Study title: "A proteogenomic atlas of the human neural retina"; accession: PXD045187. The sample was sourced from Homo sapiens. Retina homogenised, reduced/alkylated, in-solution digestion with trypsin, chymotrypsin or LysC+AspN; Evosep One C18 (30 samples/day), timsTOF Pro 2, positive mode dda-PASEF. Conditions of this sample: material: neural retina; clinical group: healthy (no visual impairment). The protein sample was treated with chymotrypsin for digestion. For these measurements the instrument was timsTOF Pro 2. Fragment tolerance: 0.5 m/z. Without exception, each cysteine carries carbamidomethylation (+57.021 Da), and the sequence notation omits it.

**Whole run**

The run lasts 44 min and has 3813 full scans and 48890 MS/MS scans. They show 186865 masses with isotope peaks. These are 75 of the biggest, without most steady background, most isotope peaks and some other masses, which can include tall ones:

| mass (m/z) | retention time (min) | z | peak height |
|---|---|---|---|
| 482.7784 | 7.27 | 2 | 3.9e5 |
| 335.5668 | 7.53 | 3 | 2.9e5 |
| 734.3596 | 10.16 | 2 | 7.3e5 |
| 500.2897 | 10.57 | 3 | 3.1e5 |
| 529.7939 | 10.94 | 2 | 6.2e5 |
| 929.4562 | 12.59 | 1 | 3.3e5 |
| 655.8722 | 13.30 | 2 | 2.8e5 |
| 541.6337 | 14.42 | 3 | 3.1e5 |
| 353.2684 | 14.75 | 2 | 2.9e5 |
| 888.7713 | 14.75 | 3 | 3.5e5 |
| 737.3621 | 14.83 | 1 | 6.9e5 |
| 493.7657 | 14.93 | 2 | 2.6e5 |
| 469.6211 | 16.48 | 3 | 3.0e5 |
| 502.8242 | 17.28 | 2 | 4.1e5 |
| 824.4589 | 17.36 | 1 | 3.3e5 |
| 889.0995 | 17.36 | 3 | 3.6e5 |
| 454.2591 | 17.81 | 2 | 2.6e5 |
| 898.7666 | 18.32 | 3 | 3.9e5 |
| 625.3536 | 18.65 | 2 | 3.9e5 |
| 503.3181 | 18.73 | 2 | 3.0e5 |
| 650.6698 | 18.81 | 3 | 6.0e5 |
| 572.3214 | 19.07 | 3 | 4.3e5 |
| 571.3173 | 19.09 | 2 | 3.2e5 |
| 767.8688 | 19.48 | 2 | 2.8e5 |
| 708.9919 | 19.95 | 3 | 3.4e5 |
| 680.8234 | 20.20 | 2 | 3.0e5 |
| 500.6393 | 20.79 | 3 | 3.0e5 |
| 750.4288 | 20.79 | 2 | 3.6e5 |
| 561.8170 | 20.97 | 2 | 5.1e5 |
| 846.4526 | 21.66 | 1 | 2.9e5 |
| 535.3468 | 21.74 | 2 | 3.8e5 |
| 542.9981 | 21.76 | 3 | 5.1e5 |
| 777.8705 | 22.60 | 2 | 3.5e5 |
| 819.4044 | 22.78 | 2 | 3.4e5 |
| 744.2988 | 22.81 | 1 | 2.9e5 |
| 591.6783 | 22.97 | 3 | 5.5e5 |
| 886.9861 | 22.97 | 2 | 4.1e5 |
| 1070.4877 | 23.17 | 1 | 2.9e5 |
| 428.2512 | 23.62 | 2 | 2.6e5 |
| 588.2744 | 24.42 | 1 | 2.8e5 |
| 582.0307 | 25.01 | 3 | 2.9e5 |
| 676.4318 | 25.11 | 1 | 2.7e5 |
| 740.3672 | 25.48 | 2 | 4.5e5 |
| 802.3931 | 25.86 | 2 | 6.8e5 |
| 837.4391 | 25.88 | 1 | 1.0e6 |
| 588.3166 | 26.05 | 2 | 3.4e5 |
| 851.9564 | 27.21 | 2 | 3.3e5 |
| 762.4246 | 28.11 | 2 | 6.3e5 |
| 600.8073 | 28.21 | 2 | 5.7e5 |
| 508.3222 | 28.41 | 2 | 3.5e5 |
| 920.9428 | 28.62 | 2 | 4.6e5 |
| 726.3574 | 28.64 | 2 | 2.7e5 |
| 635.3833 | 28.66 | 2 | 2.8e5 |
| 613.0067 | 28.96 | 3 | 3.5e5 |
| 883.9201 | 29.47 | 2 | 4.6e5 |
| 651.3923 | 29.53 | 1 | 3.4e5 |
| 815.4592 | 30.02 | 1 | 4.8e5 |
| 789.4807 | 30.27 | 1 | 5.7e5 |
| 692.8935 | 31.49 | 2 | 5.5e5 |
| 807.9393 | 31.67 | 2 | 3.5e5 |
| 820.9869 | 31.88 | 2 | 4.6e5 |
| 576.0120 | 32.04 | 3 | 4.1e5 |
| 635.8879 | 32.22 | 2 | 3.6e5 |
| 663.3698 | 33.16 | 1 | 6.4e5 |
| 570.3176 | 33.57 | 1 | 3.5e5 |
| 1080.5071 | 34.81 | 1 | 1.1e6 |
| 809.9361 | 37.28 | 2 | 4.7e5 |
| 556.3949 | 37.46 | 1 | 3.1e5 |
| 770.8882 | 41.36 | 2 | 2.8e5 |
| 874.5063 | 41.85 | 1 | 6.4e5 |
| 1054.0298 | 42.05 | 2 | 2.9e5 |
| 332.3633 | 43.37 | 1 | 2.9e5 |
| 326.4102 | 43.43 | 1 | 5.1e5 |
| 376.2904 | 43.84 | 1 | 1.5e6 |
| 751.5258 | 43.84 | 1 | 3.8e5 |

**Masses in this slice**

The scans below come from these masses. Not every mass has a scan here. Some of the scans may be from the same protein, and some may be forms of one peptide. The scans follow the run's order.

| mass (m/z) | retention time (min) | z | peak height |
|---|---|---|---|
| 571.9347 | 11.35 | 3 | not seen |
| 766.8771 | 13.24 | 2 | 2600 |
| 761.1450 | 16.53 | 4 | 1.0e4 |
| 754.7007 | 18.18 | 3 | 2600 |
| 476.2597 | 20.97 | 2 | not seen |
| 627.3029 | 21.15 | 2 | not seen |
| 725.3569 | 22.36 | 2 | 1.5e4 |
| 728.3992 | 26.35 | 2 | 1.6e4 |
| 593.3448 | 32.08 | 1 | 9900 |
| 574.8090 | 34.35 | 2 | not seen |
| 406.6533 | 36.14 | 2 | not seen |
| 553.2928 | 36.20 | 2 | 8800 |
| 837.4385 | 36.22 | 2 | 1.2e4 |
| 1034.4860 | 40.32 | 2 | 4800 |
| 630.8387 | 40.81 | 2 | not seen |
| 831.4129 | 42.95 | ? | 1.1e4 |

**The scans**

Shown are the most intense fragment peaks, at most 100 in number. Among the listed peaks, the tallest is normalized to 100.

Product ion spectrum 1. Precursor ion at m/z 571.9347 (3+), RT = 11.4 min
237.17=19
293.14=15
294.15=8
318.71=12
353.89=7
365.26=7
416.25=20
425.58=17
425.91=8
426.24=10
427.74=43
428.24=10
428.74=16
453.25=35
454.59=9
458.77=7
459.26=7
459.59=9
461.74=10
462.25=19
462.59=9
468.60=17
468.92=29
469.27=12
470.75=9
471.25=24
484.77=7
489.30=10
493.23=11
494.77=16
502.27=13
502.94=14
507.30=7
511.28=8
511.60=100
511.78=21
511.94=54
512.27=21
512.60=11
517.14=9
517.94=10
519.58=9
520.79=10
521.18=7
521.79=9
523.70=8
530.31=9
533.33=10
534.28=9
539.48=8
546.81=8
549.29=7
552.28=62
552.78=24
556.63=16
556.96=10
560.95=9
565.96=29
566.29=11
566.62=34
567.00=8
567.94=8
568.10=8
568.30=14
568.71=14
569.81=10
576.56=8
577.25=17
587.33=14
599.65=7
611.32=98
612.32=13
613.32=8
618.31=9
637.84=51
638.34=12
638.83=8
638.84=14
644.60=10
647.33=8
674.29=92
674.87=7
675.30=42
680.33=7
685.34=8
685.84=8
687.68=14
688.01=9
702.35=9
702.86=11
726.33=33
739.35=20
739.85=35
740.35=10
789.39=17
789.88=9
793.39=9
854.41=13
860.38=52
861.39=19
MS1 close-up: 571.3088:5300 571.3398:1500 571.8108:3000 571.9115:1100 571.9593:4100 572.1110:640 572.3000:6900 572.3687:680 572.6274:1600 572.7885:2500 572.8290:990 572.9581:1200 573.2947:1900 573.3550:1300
Assigned peaks:
611.32: b5
674.29: y5
552.28: y9++
511.94: b13+++ or b9-H2O++
860.38: y7
637.84: b11++
427.74: b7++
726.33: b6
471.25: b8++
739.35: y12++
861.39: y7 isotope
237.17: b2
577.25: y4
494.77: y8++
293.14: y2-H2O
612.32: b5 isotope
854.41: b7
520.79: b9++
702.35: b12++
365.26: b3
Call: HVKMDDKSVPHEEY
Reliability: 99%
Could also be: nothing close

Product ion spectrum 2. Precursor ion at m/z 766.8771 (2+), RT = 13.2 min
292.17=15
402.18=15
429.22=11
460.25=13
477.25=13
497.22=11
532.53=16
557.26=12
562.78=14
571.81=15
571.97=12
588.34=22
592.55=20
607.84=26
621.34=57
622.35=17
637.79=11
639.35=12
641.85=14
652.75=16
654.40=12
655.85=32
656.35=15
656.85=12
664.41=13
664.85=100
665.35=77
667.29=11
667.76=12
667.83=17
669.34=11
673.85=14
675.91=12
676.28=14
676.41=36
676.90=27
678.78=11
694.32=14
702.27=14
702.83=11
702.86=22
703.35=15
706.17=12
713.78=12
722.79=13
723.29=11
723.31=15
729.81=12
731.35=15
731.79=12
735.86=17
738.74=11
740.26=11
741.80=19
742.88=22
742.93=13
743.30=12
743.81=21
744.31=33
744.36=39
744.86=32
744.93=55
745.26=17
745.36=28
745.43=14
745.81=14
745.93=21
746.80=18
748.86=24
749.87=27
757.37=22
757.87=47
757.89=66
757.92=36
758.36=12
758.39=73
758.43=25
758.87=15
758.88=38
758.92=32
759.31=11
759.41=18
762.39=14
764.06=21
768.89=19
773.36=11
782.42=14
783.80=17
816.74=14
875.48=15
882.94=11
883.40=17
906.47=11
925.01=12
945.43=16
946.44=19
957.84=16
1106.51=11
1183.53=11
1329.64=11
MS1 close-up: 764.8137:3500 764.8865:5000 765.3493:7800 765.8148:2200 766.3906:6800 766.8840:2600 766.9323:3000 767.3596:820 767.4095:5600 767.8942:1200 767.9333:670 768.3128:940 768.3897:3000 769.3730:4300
Assigned peaks:
664.85: b12++
757.89: prec-H2O++
621.34: b11++
744.36: b7-H2O
588.34: b5
945.43: y8
875.48: b8
292.17: y2
762.39: b7
745.43: b7-NH3
460.25: b4
557.26: y4
429.22: y3
Call: KAMEKSSLTQHSW
Reliability: 99%
Could also be: nothing close

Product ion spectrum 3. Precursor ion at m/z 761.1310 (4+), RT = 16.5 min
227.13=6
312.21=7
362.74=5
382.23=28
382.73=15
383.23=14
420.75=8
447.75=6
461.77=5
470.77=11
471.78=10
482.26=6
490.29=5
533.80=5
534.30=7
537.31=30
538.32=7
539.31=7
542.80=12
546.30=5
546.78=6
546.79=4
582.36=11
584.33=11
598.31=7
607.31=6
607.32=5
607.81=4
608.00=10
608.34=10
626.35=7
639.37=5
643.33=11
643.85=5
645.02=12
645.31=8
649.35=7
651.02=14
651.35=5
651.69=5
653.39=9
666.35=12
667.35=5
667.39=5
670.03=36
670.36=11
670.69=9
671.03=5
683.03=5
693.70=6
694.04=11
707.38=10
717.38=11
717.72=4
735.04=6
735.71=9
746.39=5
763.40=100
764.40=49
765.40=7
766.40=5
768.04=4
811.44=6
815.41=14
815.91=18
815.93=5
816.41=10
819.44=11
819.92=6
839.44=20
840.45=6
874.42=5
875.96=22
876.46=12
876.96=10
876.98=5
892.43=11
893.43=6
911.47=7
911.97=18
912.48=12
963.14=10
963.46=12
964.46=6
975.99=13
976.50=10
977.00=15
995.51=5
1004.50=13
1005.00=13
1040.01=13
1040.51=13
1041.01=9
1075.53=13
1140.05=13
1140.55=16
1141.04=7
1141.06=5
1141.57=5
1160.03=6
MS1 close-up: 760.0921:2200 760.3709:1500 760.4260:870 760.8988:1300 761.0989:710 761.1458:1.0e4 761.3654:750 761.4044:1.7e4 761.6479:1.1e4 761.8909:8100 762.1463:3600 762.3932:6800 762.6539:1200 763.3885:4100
Assigned peaks:
763.40: y6
764.40: y6 isotope
670.03: b22+++
537.31: y4
382.23: y6++
875.96: b19++
839.44: b9
911.97: b20++
1140.55: b25++
815.41: y16++
975.99: b21++
1040.01: b23++
1005.00: b22++
1075.53: b24++
963.46: y8
542.80: b12++
666.35: y5
892.43: y7
582.36: b6
819.44: b18++
470.77: b10++
608.34: b20+++
653.39: b7
312.21: y2
538.32: y4 isotope
649.35: y5-NH3
840.45: b9 isotope
893.43: y7 isotope
964.46: y8 isotope
874.42: y7-H2O
667.35: y5 isotope
Call: RLGPASAADTGSEAKPGALAEGAAEPEPQRH
Reliability: 99%
Could also be: nothing close

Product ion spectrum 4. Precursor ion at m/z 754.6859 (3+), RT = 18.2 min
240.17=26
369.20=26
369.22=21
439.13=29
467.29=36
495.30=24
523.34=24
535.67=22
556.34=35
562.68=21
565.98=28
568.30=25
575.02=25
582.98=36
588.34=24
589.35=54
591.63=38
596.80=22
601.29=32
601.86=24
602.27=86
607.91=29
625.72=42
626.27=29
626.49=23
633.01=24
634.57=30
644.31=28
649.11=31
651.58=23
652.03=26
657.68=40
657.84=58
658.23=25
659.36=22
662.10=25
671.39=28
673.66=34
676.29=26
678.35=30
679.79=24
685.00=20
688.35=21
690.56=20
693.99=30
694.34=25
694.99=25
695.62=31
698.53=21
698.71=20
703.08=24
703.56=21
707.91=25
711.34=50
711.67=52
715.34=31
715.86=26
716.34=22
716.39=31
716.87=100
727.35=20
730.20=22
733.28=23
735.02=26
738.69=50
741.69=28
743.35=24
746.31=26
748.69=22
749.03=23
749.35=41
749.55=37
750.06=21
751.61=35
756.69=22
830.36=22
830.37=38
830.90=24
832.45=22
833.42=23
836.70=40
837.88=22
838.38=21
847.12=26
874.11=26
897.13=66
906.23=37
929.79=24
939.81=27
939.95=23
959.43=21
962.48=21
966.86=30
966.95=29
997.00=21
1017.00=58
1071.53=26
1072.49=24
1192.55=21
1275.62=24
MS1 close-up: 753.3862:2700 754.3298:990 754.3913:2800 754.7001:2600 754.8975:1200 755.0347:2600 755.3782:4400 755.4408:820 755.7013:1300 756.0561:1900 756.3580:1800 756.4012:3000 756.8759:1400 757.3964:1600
Assigned peaks:
716.87: y12++
602.27: b5
657.84: b11++
589.35: y5
711.34: b18+++
830.37: b7
673.66: y17+++
715.34: b6 or b12++
1071.53: b9
830.90: y14++
833.42: y7
749.03: prec-H2O+++
Call: SRQDDIDLQKDDEDTREAL
Reliability: 90%
Could also be: nothing close

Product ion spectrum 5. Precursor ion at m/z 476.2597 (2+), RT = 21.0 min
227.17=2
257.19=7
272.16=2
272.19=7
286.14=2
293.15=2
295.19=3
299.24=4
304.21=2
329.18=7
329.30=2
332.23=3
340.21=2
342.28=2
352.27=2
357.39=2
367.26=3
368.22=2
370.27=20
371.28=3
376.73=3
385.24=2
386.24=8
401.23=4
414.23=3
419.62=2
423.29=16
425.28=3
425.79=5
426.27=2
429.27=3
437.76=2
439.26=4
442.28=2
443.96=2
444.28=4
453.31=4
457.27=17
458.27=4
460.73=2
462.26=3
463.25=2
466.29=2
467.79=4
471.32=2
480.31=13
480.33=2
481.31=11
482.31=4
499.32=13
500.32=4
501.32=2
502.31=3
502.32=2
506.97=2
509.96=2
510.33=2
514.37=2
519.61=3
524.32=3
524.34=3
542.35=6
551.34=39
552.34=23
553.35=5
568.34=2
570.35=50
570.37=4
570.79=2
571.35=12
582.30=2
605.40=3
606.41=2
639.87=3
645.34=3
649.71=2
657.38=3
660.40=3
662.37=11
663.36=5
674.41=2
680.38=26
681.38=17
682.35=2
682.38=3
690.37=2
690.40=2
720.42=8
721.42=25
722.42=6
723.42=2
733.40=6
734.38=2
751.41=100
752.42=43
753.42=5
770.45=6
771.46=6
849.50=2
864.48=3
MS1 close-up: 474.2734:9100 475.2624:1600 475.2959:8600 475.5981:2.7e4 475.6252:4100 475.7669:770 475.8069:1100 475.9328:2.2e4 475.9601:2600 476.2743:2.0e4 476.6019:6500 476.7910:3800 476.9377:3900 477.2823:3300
Assigned peaks:
751.41: y7
752.42: y7 isotope
551.34: y5
680.38: y6
423.29: y3
480.31: y4
662.37: y6-H2O
272.19: b3
733.40: y7-H2O
770.45: b8
401.23: b4
657.38: b7
864.48: y8
295.19: y2
Call: SLAEAGKLY
Reliability: 99%
Could also be: nothing close

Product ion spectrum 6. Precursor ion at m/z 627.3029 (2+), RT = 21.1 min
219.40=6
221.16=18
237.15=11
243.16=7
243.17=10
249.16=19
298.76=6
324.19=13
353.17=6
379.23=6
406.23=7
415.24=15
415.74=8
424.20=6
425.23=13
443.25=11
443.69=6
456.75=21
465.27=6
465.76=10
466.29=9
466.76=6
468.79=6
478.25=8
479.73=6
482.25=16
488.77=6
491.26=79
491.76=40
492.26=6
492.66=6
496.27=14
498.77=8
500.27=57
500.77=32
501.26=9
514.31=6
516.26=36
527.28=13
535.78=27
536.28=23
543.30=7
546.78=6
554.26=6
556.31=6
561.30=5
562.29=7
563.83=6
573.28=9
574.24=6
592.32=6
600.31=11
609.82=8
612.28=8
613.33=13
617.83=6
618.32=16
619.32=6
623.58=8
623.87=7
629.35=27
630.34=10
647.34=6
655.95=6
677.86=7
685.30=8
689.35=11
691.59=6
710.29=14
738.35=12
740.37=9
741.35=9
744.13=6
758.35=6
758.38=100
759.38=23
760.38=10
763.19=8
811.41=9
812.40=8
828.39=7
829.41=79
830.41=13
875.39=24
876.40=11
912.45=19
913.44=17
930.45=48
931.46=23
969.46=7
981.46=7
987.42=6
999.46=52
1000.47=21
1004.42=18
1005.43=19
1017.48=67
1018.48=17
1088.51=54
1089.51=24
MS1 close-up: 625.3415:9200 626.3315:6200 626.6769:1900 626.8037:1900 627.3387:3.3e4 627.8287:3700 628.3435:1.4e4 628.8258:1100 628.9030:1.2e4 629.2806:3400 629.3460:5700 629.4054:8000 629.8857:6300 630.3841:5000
Assigned peaks:
758.38: b7
829.41: b8
1017.48: b10
1088.51: b11
999.46: b10-H2O
930.45: b9
516.26: b5
629.35: b6
1089.51: b11 isotope
759.38: b7 isotope
931.46: b9 isotope
912.45: b9-H2O
1018.48: b10 isotope
618.32: prec-H2O++
496.27: y5
324.19: y3
425.23: y4
830.41: b8 isotope
738.35: y7
237.15: y2
243.17: b2
630.34: b6 isotope
740.37: b7-H2O
811.41: b8-H2O
478.25: y5-H2O
612.28: b6-NH3
Call: KNSGELEATSAF
Reliability: 99%
Could also be: nothing close

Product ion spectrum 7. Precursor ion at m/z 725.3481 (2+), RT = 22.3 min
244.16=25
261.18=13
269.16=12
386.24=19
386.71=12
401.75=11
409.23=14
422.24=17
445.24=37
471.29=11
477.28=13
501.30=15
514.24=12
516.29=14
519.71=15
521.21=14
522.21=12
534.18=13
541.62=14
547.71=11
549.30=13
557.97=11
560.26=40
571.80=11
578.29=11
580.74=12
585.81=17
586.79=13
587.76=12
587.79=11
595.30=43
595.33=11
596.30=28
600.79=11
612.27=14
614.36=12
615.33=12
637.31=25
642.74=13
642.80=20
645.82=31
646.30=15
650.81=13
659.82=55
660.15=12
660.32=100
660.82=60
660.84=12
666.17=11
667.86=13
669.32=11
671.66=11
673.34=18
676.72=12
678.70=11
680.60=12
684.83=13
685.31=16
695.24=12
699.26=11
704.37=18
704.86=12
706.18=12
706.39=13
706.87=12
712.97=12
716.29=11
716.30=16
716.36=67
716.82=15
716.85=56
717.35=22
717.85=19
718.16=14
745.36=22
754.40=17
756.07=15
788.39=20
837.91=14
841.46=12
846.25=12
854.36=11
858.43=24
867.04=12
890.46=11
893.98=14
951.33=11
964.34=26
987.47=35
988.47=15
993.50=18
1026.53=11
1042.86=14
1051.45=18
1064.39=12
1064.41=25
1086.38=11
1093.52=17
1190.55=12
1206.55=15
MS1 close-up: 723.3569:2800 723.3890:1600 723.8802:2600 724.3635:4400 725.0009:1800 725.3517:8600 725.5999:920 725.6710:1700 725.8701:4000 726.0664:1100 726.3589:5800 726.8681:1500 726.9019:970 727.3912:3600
Assigned peaks:
716.36: prec-H2O++
659.82: b12++
595.30: b11++
560.26: b5
445.24: b4
987.47: b9
244.16: b2
858.43: b8
745.36: b7
1206.55: y11
261.18: y2
667.86: y12++
841.46: b8-NH3
890.46: y8
Call: DKNSDGKIEMAEL
Reliability: 99%
Could also be: nothing close

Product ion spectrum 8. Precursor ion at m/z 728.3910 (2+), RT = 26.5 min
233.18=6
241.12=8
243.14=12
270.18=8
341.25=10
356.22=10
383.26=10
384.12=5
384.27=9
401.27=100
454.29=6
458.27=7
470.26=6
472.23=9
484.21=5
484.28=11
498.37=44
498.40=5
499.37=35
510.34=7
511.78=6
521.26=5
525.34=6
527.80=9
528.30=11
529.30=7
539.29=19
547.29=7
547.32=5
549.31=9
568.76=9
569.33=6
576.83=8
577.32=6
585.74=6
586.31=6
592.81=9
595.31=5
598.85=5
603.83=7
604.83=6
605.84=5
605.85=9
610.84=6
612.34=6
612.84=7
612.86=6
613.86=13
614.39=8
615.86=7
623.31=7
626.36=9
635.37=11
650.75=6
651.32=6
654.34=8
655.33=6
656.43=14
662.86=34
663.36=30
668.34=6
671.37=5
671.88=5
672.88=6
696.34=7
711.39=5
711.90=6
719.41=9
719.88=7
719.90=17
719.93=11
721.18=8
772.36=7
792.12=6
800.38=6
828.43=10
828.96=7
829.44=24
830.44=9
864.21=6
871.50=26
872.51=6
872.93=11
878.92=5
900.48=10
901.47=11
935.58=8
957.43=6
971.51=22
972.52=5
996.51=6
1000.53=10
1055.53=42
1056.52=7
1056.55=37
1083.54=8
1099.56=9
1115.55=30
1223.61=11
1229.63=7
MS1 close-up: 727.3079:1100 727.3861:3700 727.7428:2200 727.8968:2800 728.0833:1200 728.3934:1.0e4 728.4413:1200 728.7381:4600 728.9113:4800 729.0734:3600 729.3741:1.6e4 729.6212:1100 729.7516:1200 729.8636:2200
Assigned peaks:
401.27: y4
1055.53: b9
662.86: b12++ or y12-H2O++
1115.55: y10
871.50: y8
656.43: y6
1223.61: b11
528.30: b9++
383.26: y4-H2O
341.25: b3
1000.53: y9
719.41: prec-H2O++
654.34: b6-H2O
772.36: a7
1056.52: b9 isotope
800.38: b7
872.51: y8 isotope
233.18: y2
671.88: y12++
Call: LNIDESQRVPATL
Reliability: 99%
Could also be: nothing close

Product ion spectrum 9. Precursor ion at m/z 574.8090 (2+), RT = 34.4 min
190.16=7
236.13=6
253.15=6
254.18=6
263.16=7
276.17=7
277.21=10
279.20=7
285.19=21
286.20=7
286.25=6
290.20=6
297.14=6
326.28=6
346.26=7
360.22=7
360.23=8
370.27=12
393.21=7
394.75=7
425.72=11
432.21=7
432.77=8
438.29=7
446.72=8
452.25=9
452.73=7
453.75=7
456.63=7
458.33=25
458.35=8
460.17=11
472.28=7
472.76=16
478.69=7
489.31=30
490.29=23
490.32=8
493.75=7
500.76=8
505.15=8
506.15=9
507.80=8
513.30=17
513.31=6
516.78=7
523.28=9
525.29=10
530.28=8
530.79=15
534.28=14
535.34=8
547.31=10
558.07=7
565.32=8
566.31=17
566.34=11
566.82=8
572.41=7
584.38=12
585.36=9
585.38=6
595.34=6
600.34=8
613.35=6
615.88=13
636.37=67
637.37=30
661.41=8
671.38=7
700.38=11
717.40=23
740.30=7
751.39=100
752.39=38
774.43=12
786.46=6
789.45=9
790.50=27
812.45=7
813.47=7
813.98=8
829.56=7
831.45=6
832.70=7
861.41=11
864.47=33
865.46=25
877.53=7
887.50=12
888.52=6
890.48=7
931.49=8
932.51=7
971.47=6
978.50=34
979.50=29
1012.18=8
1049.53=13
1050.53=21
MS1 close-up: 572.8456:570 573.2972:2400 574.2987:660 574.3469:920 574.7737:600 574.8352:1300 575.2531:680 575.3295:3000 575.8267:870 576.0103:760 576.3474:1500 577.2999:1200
Assigned peaks:
751.39: y6
636.37: y5
752.39: y6 isotope
978.50: y8
864.47: y7
489.31: y4
637.37: y5 isotope
285.19: b3
513.30: b5
1049.53: y9
370.27: a4
887.50: b8
525.29: y9++
432.77: y7++
472.28: y4-NH3
888.52: b8 isotope
Call: VANLDFKVGW
Reliability: 99%
Could also be: nothing close

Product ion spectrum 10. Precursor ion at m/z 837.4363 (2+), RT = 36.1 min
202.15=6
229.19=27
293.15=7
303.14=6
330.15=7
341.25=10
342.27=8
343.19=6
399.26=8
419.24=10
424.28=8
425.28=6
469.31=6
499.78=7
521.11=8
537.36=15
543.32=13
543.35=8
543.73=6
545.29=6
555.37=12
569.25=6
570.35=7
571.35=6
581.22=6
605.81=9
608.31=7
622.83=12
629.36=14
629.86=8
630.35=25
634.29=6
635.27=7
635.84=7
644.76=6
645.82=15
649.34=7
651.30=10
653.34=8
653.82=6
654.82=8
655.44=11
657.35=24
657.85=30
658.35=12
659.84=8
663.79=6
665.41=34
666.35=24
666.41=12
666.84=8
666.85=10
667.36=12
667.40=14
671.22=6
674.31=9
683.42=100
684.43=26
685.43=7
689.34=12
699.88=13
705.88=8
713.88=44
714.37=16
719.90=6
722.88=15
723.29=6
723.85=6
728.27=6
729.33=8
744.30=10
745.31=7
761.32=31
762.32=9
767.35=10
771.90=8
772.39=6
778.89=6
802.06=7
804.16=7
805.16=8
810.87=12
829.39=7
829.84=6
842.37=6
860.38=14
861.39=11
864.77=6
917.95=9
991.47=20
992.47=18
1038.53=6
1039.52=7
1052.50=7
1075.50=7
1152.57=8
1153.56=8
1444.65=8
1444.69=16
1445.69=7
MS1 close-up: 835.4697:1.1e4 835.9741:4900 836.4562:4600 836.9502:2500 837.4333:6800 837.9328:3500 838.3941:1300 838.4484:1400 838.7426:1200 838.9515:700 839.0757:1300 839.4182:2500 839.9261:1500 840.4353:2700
Assigned peaks:
683.42: b6
665.41: b6-H2O
684.43: b6 isotope
991.47: y8
655.44: a6
341.25: b3
1152.57: b10
570.35: b5
469.31: b4
1038.53: b9
Call: QVLQTLPEENYQVL
Reliability: 65%
Could also be: something unlisted - 35%

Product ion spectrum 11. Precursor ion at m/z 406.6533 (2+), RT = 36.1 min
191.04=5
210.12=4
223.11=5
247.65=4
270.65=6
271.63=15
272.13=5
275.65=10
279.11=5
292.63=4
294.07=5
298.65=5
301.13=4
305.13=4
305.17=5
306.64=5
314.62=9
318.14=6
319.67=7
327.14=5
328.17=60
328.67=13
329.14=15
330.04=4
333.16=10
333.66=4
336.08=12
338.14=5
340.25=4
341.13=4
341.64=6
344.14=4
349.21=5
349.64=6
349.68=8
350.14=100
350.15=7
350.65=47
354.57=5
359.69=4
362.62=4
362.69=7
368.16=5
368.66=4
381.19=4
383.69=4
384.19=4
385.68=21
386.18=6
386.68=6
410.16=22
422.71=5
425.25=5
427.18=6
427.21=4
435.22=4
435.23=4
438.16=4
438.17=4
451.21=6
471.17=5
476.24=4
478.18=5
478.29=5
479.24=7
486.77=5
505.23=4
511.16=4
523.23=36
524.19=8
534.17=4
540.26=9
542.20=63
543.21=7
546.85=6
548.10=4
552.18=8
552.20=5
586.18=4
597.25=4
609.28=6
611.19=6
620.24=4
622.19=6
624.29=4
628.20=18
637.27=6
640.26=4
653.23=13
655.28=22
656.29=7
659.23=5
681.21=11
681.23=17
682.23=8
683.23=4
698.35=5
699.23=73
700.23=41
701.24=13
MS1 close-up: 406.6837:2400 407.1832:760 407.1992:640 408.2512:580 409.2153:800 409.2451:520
Assigned peaks: no assignments
Call: unassigned

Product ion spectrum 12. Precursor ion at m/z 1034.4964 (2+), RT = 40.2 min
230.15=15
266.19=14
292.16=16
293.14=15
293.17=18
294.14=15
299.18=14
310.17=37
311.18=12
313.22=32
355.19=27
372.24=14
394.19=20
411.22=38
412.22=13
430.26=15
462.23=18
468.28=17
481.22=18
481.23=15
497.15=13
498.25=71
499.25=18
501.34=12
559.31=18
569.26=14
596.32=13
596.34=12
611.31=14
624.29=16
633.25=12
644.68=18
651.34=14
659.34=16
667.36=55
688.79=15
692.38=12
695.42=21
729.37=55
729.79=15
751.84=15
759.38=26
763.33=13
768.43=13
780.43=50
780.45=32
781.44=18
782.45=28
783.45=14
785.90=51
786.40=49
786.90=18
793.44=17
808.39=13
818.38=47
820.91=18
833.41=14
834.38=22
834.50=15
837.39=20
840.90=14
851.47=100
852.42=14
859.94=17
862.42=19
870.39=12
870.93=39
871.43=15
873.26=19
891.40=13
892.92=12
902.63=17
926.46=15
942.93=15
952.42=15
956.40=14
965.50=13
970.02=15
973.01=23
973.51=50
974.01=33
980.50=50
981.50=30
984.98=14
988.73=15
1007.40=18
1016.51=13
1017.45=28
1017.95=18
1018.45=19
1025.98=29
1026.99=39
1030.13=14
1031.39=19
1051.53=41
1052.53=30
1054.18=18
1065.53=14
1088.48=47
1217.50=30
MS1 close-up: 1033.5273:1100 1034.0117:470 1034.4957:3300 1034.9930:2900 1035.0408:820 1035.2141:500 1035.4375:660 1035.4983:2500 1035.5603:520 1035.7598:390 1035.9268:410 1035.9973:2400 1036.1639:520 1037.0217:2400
Assigned peaks:
851.47: b9
498.25: y4
667.36: b7
780.43: b8
980.50: b10
1088.48: y10
1051.53: b11
411.22: y3
310.17: y2
313.22: b3
981.50: b10 isotope
1052.53: b11 isotope
1217.50: y11
1017.45: y9
834.38: b9-NH3
394.19: y3-NH3
873.26: y7
481.22: y4-NH3
293.17: y2-NH3
499.25: y4 isotope
292.16: y2-H2O
611.31: y5
833.41: b9-H2O
852.42: b9 isotope
412.22: y3 isotope
763.33: b8-NH3
596.32: b6
Call: LAQPGEALAEASGDFISTQY
Reliability: 99%
Could also be: nothing close

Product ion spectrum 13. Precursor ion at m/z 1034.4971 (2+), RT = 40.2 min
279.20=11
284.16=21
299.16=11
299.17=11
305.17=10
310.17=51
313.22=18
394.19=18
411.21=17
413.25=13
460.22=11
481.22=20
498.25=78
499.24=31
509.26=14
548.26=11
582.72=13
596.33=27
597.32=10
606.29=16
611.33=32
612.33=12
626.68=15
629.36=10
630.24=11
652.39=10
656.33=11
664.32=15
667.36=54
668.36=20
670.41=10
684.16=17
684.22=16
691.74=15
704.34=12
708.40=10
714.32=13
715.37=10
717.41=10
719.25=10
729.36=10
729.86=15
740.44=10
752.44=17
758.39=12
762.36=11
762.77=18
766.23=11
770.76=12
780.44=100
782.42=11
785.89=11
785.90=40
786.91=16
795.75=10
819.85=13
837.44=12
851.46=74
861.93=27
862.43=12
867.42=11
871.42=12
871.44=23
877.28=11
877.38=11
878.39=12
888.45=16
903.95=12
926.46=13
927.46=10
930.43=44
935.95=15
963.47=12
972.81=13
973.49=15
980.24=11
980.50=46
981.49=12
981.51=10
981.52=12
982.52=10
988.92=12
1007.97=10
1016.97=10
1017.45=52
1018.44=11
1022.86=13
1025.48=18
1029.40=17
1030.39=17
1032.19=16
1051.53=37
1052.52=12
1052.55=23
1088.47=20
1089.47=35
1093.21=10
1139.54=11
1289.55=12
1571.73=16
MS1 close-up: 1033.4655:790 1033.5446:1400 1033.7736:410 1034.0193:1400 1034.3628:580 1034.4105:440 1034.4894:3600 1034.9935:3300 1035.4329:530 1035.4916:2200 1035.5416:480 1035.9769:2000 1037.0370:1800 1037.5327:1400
Same precursor as scan 12 and at about the same time. Shared peaks include scan 12's b10, b11, y2, y3, y4, y5, y9 and y10.
Assigned peaks:
780.44: b8
498.25: y4
851.46: b9
667.36: b7
1017.45: y9
310.17: y2
980.50: b10
930.43: y8
1051.53: b11
611.33: y5
499.24: y4 isotope
596.33: b6
1088.47: y10
481.22: y4-NH3
668.36: b7 isotope
313.22: b3
1025.48: prec-H2O++
394.19: y3-NH3
752.44: a8
411.21: y3
963.47: b10-NH3
981.49: b10 isotope
612.33: y5 isotope
758.39: y6
1052.52: b11 isotope
1018.44: y9 isotope
762.36: b8-H2O
597.32: b6 isotope
Call: LAQPGEALAEASGDFISTQY
Reliability: 99%
Could also be: nothing close

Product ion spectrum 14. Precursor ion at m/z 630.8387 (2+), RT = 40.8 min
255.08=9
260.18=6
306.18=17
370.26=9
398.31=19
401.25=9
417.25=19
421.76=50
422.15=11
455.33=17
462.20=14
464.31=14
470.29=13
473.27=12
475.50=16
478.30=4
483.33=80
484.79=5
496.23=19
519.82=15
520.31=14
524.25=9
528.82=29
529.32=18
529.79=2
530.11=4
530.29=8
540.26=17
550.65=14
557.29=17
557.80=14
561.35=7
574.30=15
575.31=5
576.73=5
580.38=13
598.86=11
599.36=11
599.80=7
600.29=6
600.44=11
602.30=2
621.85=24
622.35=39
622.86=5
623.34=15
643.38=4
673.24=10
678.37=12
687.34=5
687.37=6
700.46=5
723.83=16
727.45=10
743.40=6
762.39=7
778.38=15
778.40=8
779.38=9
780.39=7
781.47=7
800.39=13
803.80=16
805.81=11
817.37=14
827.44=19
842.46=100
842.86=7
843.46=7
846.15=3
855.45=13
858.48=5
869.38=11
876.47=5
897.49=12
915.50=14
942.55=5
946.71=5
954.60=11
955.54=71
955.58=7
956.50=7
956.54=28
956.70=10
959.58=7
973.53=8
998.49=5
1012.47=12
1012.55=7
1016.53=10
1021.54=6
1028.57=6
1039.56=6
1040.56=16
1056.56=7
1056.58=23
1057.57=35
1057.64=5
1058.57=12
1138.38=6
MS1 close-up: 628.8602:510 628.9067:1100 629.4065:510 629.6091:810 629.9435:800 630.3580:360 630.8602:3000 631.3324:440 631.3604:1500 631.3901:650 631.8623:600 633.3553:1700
Assigned peaks:
842.46: b7
483.33: b4
955.54: b8
421.76: b7++
621.85: prec-H2O++
1056.58: b9
455.33: a4
306.18: y2
778.38: y6
580.38: b5
727.45: b6
370.26: b3
401.25: y3-H2O
1028.57: a9
1039.56: b9-NH3
Call: VRNLPFDLTW
Reliability: 99%
Could also be: nothing close

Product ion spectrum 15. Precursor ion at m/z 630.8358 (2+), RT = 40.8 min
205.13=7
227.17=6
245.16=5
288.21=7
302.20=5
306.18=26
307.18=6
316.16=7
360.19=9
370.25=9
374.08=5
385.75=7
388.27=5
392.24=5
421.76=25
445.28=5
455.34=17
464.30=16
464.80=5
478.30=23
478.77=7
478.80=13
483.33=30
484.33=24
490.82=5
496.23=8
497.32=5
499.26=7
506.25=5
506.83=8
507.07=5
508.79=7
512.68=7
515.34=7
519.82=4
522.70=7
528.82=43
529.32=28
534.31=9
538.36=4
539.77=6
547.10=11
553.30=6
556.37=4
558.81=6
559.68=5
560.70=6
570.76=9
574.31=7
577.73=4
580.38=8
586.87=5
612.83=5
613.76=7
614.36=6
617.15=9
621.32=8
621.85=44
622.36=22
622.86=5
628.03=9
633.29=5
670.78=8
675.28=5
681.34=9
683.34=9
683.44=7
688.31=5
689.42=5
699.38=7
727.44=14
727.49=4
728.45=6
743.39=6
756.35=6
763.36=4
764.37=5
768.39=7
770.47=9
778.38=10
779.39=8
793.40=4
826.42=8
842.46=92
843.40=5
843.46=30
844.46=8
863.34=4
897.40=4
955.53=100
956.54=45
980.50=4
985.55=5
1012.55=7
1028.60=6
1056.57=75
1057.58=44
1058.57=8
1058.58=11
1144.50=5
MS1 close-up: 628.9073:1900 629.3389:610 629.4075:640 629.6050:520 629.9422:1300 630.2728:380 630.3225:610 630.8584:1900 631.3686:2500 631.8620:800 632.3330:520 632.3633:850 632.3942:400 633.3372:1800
Same precursor as scan 14 and at about the same time. Shared peaks include scan 14's b5, b6, b7, b7++, b8, b9, y2 and y6.
Assigned peaks:
955.53: b8
842.46: b7
1056.57: b9
956.54: b8 isotope
621.85: prec-H2O++
1057.58: b9 isotope
528.82: b9++
483.33: b4
306.18: y2
421.76: b7++
478.30: b8++
455.34: a4
727.44: b6
778.38: y6
681.34: y5
370.25: b3
534.31: y4
580.38: b5
288.21: y2-H2O
205.13: y1
1028.60: a9
843.40: b7 isotope
Call: VRNLPFDLTW
Reliability: 99%
Could also be: nothing close

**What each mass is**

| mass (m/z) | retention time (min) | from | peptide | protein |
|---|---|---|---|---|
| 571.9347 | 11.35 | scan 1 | HVKMDDKSVPHEEY | MYEF2 |
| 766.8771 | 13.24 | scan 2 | KAMEKSSLTQHSW | TERF2IP |
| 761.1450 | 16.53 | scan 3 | RLGPASAADTGSEAKPGALAEGAAEPEPQRH | TERF2IP |
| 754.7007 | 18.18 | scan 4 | SRQDDIDLQKDDEDTREAL | TERF2IP |
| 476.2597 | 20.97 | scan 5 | SLAEAGKLY | CALB2 |
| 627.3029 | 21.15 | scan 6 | KNSGELEATSAF | TERF2IP |
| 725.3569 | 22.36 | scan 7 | DKNSDGKIEMAEL | CALB2 |
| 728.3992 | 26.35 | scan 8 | LNIDESQRVPATL | ARHGAP1 |
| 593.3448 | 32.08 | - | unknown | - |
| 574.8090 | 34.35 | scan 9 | VANLDFKVGW | MYEF2 |
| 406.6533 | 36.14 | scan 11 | unknown | - |
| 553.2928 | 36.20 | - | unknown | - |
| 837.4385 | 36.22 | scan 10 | QVLQTLPEENYQVL (uncertain) | ARHGAP1, if the peptide is right |
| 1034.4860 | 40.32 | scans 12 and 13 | LAQPGEALAEASGDFISTQY | TERF2IP |
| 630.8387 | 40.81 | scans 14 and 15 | VRNLPFDLTW | MYEF2 |
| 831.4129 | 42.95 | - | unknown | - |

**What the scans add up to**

- Scans 1, 9, 14 and 15: 3 peptides of Myelin expression factor 2 (MYEF2, Q9P2K5). These scans cover residues 237-246, 304-317 and 527-536 of its 600 residues.
- Scans 2, 3, 4, 6, 12 and 13: 5 peptides of Telomeric repeat-binding factor 2-interacting protein 1 (TERF2IP, Q9NYB0). These scans cover residues 64-83, 100-130, 165-177, 338-349 and 363-381 of its 399 residues.
- Scans 5 and 7: 2 peptides of Calretinin (CALB2, P22676). These scans cover residues 76-88 and 249-257 of its 271 residues.